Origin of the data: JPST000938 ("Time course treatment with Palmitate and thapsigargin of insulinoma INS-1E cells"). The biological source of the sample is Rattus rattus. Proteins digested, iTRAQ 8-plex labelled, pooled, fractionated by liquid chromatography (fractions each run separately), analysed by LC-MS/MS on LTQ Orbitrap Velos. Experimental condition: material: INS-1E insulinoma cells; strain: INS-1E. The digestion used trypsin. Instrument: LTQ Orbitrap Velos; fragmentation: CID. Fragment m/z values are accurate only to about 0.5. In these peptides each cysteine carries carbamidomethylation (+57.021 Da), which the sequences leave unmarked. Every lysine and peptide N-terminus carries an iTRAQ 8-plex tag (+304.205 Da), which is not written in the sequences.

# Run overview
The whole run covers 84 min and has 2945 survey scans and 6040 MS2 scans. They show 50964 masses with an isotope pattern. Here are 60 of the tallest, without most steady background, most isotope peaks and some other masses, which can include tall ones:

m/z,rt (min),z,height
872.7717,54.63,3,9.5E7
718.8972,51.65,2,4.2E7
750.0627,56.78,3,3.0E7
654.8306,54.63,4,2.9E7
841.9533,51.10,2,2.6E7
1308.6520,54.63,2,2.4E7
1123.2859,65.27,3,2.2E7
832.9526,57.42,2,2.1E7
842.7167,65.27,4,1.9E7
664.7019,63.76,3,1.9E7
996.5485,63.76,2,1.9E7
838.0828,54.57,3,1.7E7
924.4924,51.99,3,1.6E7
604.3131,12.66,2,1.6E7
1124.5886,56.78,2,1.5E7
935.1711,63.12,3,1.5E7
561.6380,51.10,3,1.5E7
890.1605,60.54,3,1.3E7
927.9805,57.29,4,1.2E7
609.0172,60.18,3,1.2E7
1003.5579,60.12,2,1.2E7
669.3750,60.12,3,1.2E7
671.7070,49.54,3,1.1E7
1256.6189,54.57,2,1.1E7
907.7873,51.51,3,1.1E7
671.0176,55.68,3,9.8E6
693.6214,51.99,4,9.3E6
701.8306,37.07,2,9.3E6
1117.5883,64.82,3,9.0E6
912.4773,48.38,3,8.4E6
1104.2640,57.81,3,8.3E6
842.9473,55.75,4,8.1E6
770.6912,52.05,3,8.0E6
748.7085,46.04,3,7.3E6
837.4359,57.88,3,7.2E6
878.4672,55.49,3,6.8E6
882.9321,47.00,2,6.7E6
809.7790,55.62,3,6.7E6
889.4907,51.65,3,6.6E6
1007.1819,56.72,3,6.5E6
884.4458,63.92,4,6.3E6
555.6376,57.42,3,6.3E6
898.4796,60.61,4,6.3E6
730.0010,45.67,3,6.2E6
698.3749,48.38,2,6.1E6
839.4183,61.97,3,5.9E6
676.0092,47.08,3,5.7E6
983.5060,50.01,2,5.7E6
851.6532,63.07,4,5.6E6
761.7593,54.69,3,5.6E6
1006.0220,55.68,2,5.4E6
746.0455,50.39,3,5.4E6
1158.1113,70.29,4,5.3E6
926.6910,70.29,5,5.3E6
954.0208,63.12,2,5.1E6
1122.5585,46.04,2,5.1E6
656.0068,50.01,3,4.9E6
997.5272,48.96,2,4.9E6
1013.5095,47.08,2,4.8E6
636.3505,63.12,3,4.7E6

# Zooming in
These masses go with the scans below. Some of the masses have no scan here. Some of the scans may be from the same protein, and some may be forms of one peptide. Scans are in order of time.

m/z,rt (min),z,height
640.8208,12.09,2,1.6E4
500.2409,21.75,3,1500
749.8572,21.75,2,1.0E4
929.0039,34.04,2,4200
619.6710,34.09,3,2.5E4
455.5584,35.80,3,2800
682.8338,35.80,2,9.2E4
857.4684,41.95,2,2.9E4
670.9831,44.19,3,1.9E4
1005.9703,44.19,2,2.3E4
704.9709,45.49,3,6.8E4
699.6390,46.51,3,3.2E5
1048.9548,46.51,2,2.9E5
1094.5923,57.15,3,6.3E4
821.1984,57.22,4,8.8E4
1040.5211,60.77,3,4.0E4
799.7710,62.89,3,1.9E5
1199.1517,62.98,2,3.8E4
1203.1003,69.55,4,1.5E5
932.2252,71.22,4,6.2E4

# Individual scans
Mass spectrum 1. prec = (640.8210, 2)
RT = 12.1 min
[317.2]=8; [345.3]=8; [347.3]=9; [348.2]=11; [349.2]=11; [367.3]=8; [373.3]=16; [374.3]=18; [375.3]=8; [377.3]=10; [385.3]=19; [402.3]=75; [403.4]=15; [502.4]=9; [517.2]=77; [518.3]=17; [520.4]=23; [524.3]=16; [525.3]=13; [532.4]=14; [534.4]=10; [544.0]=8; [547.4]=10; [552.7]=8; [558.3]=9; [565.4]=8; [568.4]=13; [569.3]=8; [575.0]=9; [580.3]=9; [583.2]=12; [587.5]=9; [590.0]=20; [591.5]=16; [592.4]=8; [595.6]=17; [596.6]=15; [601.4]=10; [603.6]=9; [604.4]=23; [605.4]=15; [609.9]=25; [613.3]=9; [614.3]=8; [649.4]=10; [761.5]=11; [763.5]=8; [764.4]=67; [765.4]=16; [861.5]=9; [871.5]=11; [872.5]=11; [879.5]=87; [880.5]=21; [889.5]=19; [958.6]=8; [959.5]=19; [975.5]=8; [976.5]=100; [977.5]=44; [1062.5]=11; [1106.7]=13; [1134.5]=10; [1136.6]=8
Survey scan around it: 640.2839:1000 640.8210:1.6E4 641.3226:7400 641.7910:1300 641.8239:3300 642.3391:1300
Best match: SQEDDLNR, 90%
From: Epidermal growth factor receptor substrate 15-like 1 (Eps15l1, A0A8I6A726, Rattus norvegicus)
Assignments: {"879.5": "b5", "517.2": "y4", "402.3": "y3", "764.4": "b4", "520.4": "b2", "880.5": "b5 13C", "889.5": "y7", "518.3": "y4 13C", "765.4": "b4 13C", "403.4": "y3 13C", "1106.7": "b7", "761.5": "y6", "649.4": "b3", "502.4": "b2-H2O", "861.5": "b5-H2O", "975.5": "b6-NH3"}

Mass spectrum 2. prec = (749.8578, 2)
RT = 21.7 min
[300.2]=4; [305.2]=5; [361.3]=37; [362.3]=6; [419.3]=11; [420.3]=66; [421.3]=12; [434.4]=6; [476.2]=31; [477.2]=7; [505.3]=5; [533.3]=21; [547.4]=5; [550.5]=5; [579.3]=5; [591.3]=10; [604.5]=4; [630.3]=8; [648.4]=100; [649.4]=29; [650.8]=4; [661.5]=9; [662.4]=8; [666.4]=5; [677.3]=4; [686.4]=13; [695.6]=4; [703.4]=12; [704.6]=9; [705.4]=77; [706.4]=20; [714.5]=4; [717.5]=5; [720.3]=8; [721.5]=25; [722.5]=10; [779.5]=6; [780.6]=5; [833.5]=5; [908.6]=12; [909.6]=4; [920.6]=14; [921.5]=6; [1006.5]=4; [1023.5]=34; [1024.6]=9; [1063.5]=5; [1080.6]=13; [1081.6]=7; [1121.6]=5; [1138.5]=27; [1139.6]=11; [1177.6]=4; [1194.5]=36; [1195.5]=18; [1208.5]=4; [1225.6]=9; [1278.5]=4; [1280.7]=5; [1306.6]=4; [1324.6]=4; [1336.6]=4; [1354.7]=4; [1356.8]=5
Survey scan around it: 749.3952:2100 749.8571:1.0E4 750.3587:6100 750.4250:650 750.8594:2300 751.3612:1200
Best match: NCSLEDDSVR, 99%
From: Glucoside xylosyltransferase 1 (Gxylt1, Q6GX83, Rattus norvegicus)
Assignments: {"648.4": "b3-H2O", "361.3": "y3", "1023.5": "b6", "476.2": "y4", "1138.5": "b7", "920.6": "y8", "1080.6": "y9", "908.6": "b5", "703.4": "y6-NH3", "419.3": "b1", "1139.6": "b7 13C", "591.3": "y5", "1024.6": "b6 13C", "1225.6": "b8", "720.3": "y6", "477.2": "y4 13C", "1081.6": "y9 13C", "779.5": "b4", "362.3": "y3 13C", "921.5": "y8 13C", "833.5": "y7", "579.3": "b2", "1121.6": "b7-NH3", "666.4": "b3", "1063.5": "y9-NH3", "1324.6": "b9", "909.6": "b5 13C", "1006.5": "b6-NH3", "1208.5": "b8-NH3", "1306.6": "b9-H2O"}

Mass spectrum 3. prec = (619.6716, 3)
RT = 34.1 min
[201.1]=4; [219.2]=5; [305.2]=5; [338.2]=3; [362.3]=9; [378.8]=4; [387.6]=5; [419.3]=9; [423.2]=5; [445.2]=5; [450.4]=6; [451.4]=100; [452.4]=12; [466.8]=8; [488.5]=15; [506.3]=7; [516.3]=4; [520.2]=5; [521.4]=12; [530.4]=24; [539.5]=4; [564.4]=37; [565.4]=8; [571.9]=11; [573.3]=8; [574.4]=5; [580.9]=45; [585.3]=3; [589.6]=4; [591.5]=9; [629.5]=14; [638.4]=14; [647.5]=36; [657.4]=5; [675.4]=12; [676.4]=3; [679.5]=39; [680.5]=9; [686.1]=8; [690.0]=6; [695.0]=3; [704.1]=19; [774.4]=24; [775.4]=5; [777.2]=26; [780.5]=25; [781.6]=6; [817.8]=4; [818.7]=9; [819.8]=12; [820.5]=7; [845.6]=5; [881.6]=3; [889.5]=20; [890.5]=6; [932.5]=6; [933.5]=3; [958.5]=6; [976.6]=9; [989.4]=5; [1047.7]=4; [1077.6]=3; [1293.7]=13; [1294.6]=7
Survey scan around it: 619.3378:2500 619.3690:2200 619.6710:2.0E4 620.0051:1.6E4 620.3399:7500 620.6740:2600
Best match: GPDTVDSTTDIK, 99%
From: Lysosome-associated membrane glycoprotein 1 (Lamp1, P14562, Rattus norvegicus)
Assignments: {"451.4": "y1", "580.9": "b9-H2O^2", "679.5": "y3", "564.4": "y2", "647.5": "b10^2", "780.5": "y4", "530.4": "b8-H2O^2", "774.4": "b5", "889.5": "b6", "704.1": "b11^2", "638.4": "b10-H2O^2", "1293.7": "b10", "675.4": "b4", "452.4": "y1 13C", "362.3": "b1", "680.5": "y3 13C", "976.6": "b7", "565.4": "y2 13C", "1294.6": "b10 13C", "958.5": "b7-H2O", "890.5": "b6 13C", "781.6": "y4 13C", "445.2": "b6^2", "657.4": "b4-H2O", "775.4": "b5 13C", "574.4": "b3", "539.5": "b8^2", "881.6": "y5", "1077.6": "b8", "695.0": "b11-H2O^2", "676.4": "b4 13C"}

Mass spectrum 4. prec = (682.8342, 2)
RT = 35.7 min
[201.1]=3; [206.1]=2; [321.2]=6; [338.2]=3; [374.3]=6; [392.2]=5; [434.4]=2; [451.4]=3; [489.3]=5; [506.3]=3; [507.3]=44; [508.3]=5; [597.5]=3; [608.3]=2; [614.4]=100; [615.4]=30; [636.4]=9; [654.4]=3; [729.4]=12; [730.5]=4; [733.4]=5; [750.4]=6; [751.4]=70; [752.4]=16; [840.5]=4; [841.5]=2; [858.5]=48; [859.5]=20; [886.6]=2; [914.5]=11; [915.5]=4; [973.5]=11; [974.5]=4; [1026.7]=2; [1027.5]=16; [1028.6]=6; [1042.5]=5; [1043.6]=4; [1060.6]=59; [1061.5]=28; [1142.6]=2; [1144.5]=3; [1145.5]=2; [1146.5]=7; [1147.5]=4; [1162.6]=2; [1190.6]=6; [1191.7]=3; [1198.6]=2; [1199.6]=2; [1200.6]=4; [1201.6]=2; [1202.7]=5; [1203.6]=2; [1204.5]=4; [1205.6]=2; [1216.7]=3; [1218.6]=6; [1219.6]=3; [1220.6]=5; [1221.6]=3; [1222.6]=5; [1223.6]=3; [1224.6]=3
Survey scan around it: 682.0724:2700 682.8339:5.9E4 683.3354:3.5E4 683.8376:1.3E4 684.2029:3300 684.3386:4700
Best match: SDEDYLYR, 99%
From: NADPH--cytochrome P450 reductase (Por, P00388, Rattus norvegicus)
Assignments: {"614.4": "y4", "751.4": "b4", "858.5": "y6", "507.3": "b2", "615.4": "y4 13C", "859.5": "y6 13C", "1027.5": "b6", "752.4": "b4 13C", "729.4": "y5", "914.5": "b5", "973.5": "y7", "636.4": "b3", "1190.6": "b7", "1028.6": "b6 13C", "321.2": "y2-NH3", "392.2": "b1", "508.3": "b2 13C", "489.3": "b2-H2O", "733.4": "b4-H2O", "974.5": "y7 13C", "730.5": "y5 13C", "840.5": "y6-H2O", "915.5": "b5 13C", "451.4": "y3", "338.2": "y2", "1191.7": "b7 13C", "434.4": "y3-NH3", "1162.6": "a7"}

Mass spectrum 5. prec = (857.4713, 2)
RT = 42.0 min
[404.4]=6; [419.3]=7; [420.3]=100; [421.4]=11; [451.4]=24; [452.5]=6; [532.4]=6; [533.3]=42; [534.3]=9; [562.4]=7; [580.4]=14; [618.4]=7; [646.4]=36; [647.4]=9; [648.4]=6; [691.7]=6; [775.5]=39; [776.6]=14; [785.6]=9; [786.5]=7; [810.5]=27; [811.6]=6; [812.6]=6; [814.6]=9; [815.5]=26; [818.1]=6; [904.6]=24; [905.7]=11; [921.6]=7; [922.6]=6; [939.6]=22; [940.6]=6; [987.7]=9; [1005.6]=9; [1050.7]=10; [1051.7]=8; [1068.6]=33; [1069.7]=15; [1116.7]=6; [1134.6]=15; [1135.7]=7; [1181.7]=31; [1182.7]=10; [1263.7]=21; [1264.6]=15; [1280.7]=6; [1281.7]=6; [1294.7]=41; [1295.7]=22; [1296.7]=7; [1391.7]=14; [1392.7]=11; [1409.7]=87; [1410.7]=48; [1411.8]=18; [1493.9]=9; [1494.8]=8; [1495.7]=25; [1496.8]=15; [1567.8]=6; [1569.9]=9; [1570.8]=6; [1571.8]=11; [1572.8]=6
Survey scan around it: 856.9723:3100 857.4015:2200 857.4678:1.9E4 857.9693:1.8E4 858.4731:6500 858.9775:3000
Best match: DIIEETEEK, 99%
From: UTP20 small subunit processome component (Utp20, F1LXT3, Rattus norvegicus)
Assignments: {"420.3": "b1", "533.3": "b2", "1294.7": "y8", "775.5": "b4", "646.4": "b3", "1068.6": "y6", "1181.7": "y7", "810.5": "y4", "904.6": "b5", "451.4": "y1", "939.6": "y5", "1295.7": "y8 13C", "1263.7": "b8", "1069.7": "y6 13C", "1264.6": "b8 13C", "1134.6": "b7", "776.6": "b4 13C", "580.4": "y2", "905.7": "b5 13C", "421.4": "b1 13C", "1182.7": "y7 13C", "647.4": "b3 13C", "1005.6": "b6", "534.3": "b2 13C", "618.4": "a3", "921.6": "y5-H2O", "1135.7": "b7 13C", "562.4": "y2-H2O", "1116.7": "b7-H2O", "940.6": "y5 13C", "452.5": "y1 13C", "811.6": "y4 13C"}

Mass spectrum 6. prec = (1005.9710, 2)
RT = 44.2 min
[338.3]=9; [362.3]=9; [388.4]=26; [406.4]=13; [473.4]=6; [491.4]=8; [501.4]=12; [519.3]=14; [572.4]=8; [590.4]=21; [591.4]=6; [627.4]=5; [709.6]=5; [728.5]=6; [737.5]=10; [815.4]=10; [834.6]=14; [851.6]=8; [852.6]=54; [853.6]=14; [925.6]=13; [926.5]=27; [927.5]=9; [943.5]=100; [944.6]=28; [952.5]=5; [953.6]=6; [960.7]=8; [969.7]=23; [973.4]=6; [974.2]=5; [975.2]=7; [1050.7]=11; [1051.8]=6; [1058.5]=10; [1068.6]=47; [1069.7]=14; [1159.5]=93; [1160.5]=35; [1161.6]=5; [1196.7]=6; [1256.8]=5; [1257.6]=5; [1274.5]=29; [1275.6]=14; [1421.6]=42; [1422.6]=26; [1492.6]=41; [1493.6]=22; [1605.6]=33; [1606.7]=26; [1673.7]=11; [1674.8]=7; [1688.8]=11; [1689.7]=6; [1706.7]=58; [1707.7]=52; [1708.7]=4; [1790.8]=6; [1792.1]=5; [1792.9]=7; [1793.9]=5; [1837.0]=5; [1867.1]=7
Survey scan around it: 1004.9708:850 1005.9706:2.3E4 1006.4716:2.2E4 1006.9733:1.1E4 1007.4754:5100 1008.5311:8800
Best match: TLAFDTDQSTCEYR, 99%
From: Tigger transposable element derived 2 (Tigd2, F1LVC4, Rattus norvegicus)
Assignments: {"943.5": "y7", "1159.5": "y9", "852.6": "b5", "1068.6": "b7", "1421.6": "y11", "1492.6": "y12", "1160.5": "y9 13C", "1605.6": "y13", "1274.5": "y10", "944.6": "y7 13C", "926.5": "y7-NH3", "1422.6": "y11 13C", "1606.7": "y13 13C", "1493.6": "y12 13C", "590.4": "b3", "853.6": "b5 13C", "1069.7": "b7 13C", "834.6": "b5-H2O", "519.3": "b2", "1275.6": "y10 13C", "925.6": "a6", "406.4": "b1", "501.4": "b2-H2O", "1050.7": "b7-H2O", "1673.7": "b12", "815.4": "y6", "737.5": "b4", "1058.5": "y8", "927.5": "y7-NH3 13C", "338.3": "y2", "572.4": "b3-H2O", "491.4": "a2", "1674.8": "b12 13C", "591.4": "b3 13C", "1051.8": "b7-H2O 13C", "953.6": "b6", "728.5": "y5", "1196.7": "b8", "1257.6": "y10-NH3", "1837.0": "b13", "709.6": "a4", "627.4": "y4"}

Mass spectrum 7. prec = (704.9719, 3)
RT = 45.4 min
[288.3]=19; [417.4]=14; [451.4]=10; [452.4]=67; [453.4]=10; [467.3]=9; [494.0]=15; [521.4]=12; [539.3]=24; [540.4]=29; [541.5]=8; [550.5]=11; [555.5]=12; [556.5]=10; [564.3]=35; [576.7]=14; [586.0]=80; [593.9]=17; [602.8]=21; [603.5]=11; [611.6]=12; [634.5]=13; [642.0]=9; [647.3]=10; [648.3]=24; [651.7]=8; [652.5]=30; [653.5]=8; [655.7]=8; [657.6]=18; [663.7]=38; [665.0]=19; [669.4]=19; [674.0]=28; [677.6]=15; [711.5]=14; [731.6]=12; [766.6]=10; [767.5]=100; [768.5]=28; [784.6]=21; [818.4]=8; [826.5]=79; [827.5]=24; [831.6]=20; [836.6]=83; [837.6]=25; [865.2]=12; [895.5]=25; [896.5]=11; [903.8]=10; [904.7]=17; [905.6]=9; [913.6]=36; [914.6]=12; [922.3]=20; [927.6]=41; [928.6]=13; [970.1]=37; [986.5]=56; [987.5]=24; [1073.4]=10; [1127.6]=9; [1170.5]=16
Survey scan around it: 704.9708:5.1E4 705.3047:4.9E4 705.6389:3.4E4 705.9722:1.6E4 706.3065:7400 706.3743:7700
Best match: FSLDCP[Oxidation]SCDM[Dioxidation]MELR, 90%
From: Cell division cycle and apoptosis regulator protein 1 (Ccar1, D4A2P1, Rattus norvegicus)
Assignments: {"767.5": "b4", "826.5": "y6", "452.4": "b1", "986.5": "y7", "927.6": "b5", "970.1": "b13^2", "913.6": "b12^2", "564.3": "b7^2", "652.5": "b3", "674.0": "y10^2", "768.5": "b4 13C", "827.5": "y6 13C", "987.5": "y7 13C", "539.3": "b2", "831.6": "y13^2", "288.3": "y2", "593.9": "y9^2", "494.0": "y7^2", "417.4": "y3", "711.5": "y5", "928.6": "b5 13C", "555.5": "b7-H2O^2", "731.6": "y11^2", "521.4": "b2-H2O", "1073.4": "y8", "453.4": "b1 13C", "1127.6": "b7", "653.5": "b3 13C"}

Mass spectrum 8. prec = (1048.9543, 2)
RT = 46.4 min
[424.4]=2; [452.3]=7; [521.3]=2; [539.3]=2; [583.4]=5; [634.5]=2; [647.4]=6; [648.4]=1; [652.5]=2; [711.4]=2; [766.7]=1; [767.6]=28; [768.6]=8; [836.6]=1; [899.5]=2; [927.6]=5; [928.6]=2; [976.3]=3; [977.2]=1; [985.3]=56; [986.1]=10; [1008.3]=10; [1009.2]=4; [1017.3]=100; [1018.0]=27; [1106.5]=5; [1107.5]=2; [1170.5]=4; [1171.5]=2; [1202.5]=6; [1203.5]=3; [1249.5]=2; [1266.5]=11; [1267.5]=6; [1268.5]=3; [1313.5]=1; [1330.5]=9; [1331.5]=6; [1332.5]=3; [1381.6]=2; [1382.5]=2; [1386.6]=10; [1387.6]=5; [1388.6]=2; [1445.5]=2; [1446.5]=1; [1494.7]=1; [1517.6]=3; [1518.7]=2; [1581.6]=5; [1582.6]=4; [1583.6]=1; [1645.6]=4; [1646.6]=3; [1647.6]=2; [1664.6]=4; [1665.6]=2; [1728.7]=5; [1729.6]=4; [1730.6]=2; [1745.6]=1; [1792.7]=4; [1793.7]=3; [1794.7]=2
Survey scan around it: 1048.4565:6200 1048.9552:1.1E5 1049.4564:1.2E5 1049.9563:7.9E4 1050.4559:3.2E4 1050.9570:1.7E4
Against scan 7, this peptide measures about 16.00 Da lighter. Shared peaks include that scan's b1, b2, b3, b4, b5 and y5.
Best match: FSLDCPSCDM[Oxidation]M[Oxidation]ELR, 99%
From: Cell division cycle and apoptosis regulator protein 1 (Ccar1, D4A2P1, Rattus norvegicus)
Assignments: {"767.6": "b4", "1386.6": "b9", "1330.5": "y10", "768.6": "b4 13C", "452.3": "b1", "1331.5": "y10 13C", "927.6": "b5", "1387.6": "b9 13C", "1645.6": "y13", "1170.5": "y9", "1646.6": "y13 13C", "711.4": "y5", "652.5": "b3", "928.6": "b5 13C", "539.3": "b2", "899.5": "a5", "424.4": "a1", "521.3": "b2-H2O", "1171.5": "y9 13C", "634.5": "b3-H2O"}

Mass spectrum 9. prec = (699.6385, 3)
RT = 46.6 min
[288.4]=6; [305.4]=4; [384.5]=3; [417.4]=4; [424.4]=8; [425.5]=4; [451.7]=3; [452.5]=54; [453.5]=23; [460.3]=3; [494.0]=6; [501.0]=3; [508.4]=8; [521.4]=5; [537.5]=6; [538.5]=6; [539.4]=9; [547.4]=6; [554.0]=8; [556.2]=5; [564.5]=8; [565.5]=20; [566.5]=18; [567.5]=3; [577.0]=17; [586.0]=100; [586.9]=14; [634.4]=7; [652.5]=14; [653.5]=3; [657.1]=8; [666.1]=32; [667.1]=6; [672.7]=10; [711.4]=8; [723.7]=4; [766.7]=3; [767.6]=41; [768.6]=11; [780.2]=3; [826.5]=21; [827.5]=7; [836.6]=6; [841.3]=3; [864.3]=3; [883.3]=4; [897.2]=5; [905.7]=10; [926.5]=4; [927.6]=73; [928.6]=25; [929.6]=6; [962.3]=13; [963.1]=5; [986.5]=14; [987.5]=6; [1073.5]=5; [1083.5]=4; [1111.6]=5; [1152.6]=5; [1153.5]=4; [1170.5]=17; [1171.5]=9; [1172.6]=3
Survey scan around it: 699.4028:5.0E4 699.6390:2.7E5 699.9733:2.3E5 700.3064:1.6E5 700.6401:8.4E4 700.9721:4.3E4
The same neutral mass as scan 8, at another charge and at about the same time. Shared peaks include that scan's b1, b2, b3, b5, y5 and y9.
Best match: FSLDCPSCDM[Oxidation]M[Oxidation]ELR, 99%
From: Cell division cycle and apoptosis regulator protein 1 (Ccar1, D4A2P1, Rattus norvegicus)
Assignments: {"586.0": "y9^2", "927.6": "b5", "452.5": "b1", "767.6": "b10^2 or b4", "666.1": "y10^2", "928.6": "b5 13C", "826.5": "y6", "577.0": "y9-H2O^2", "1170.5": "y9", "652.5": "b3", "986.5": "y7", "962.3": "b13^2", "905.7": "b12^2", "539.4": "b2", "1171.5": "y9 13C", "657.1": "y10-H2O^2", "424.4": "a1", "711.4": "y5", "564.5": "y4", "827.5": "y6 13C", "987.5": "y7 13C", "288.4": "y2", "494.0": "y7^2", "537.5": "y8^2", "1073.5": "y8", "1152.6": "y9-H2O", "521.4": "b2-H2O", "1111.6": "b7", "417.4": "y3", "653.5": "b3 13C", "780.2": "y12^2"}

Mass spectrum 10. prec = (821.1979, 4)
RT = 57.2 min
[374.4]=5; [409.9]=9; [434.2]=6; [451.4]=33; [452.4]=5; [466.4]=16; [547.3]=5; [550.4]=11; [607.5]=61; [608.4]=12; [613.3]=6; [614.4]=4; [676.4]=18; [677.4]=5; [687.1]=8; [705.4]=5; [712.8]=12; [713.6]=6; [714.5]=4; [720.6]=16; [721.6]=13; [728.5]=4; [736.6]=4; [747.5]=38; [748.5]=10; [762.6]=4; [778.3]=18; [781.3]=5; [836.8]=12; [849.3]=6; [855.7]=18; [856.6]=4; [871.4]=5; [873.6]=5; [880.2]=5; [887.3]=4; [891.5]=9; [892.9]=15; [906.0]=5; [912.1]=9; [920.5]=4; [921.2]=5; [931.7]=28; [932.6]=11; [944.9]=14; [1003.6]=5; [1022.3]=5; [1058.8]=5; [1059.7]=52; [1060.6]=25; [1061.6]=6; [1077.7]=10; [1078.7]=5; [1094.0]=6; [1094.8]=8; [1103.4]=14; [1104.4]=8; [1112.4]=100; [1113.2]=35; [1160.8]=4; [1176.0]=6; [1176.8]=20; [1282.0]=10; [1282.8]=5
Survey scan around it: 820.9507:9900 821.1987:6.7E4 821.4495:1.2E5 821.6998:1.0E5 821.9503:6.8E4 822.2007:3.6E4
Best match: ELEAAIQPDTSLVSVM[Oxidation]TVNNEIGVK, 99%
From: Cysteine desulfurase (Nfs1, Q99P39, Rattus norvegicus)
Assignments: {"1112.4": "y18^2", "607.5": "y3", "1059.7": "b7", "747.5": "b4", "451.4": "y1", "931.7": "b6", "1176.8": "y8", "778.3": "b12-H2O^2", "855.7": "y13^2", "676.4": "b3", "720.6": "y4", "466.4": "b6^2", "1103.4": "b18^2 or y18-H2O^2", "608.4": "y3 13C", "836.8": "b13^2", "550.4": "y2", "932.6": "b6 13C", "1077.7": "y7", "1282.0": "b21^2", "748.5": "b4 13C", "409.9": "b5^2", "912.1": "y14^2", "687.1": "b10^2", "880.2": "b14^2", "452.4": "y1 13C", "677.4": "b3 13C", "547.3": "b2", "1078.7": "y7 13C", "762.6": "y11^2"}

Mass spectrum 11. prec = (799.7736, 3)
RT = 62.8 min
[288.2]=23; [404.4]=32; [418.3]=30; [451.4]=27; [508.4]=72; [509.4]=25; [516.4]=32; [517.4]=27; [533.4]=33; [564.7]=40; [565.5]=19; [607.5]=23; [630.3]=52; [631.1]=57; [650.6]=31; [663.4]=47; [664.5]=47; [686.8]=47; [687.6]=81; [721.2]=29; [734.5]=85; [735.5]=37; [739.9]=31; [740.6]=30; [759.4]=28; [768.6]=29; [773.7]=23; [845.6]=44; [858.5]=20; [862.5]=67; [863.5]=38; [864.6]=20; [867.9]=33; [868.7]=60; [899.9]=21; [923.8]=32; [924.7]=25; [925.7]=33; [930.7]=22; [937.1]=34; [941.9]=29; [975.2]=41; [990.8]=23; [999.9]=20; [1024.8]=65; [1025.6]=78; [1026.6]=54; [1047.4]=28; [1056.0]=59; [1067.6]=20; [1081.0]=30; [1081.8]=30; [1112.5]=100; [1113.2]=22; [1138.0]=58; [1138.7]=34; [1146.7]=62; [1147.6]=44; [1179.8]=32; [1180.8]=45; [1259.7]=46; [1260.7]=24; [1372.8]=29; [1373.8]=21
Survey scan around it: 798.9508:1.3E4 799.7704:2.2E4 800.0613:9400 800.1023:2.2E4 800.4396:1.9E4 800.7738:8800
Best match: VIAVDQSEILYQAM[Oxidation]DIIR, 99%
From: Protein arginine N-methyltransferase 3 (Prmt3, O70467, Rattus norvegicus)
Assignments: {"1112.5": "b17^2", "734.5": "y6", "687.6": "b4", "1025.6": "y8", "862.5": "y7", "1146.7": "b8", "1056.0": "b16^2", "1026.6": "y8 13C", "630.3": "b9^2", "663.4": "y5", "686.8": "b10^2", "1259.7": "b9", "1147.6": "b8 13C", "863.5": "y7 13C", "735.5": "y6 13C", "1138.7": "y9", "867.9": "b13^2", "404.4": "b1", "516.4": "y4", "941.9": "b14^2", "768.6": "b11^2", "1372.8": "b10", "759.4": "b11-H2O^2", "1260.7": "b9 13C", "288.2": "y2", "930.7": "b6", "1373.8": "b10 13C"}

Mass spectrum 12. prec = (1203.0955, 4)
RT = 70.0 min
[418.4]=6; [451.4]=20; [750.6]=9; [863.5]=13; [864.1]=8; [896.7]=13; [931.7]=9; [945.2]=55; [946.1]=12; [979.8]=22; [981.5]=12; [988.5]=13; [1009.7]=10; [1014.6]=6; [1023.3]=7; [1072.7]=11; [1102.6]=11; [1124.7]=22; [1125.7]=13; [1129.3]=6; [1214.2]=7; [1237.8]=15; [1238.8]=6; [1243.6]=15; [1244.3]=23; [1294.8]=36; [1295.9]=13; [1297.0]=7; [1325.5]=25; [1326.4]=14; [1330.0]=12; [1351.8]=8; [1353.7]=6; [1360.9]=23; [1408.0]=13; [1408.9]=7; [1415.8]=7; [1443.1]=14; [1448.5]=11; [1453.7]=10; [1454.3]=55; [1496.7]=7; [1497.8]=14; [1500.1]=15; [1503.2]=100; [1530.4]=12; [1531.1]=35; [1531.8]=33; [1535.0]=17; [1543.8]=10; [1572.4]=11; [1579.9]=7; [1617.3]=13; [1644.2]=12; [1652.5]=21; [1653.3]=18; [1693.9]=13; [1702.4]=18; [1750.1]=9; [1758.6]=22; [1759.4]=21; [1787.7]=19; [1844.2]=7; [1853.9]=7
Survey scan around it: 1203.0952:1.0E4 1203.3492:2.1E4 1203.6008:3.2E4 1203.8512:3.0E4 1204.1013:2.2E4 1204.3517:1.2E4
Best match: no confident match

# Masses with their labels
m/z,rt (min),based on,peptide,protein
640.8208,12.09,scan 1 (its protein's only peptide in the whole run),SQEDDLNR,Eps15l1 (rests on one peptide)
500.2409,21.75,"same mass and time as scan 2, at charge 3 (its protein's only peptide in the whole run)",NCSLEDDSVR,Gxylt1 (rests on one peptide)
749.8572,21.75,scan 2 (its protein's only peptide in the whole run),NCSLEDDSVR,Gxylt1 (rests on one peptide)
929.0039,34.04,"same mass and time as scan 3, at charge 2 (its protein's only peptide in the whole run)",GPDTVDSTTDIK,Lamp1 (rests on one peptide)
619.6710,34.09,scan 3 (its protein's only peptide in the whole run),GPDTVDSTTDIK,Lamp1 (rests on one peptide)
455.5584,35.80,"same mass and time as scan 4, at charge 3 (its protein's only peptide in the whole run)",SDEDYLYR,Por (rests on one peptide)
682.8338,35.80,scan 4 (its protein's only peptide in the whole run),SDEDYLYR,Por (rests on one peptide)
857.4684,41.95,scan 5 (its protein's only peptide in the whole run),DIIEETEEK,Utp20 (rests on one peptide)
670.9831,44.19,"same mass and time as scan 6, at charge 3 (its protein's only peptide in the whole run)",TLAFDTDQSTCEYR,Tigd2 (rests on one peptide)
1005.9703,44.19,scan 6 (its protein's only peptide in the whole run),TLAFDTDQSTCEYR,Tigd2 (rests on one peptide)
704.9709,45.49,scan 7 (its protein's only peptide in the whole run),FSLDCP[Oxidation]SCDM[Dioxidation]MELR,Ccar1 (rests on one peptide)
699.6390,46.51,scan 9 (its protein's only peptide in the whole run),FSLDCPSCDM[Oxidation]M[Oxidation]ELR,Ccar1 (rests on one peptide)
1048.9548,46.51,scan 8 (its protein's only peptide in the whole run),FSLDCPSCDM[Oxidation]M[Oxidation]ELR,Ccar1 (rests on one peptide)
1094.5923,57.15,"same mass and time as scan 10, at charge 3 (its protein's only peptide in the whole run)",ELEAAIQPDTSLVSVM[Oxidation]TVNNEIGVK,Nfs1 (rests on one peptide)
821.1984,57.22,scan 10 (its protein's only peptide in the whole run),ELEAAIQPDTSLVSVM[Oxidation]TVNNEIGVK,Nfs1 (rests on one peptide)
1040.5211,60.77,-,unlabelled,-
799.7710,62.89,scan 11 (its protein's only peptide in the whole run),VIAVDQSEILYQAM[Oxidation]DIIR,Prmt3 (rests on one peptide)
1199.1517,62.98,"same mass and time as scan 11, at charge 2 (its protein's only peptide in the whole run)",VIAVDQSEILYQAM[Oxidation]DIIR,Prmt3 (rests on one peptide)
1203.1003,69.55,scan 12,unlabelled,-
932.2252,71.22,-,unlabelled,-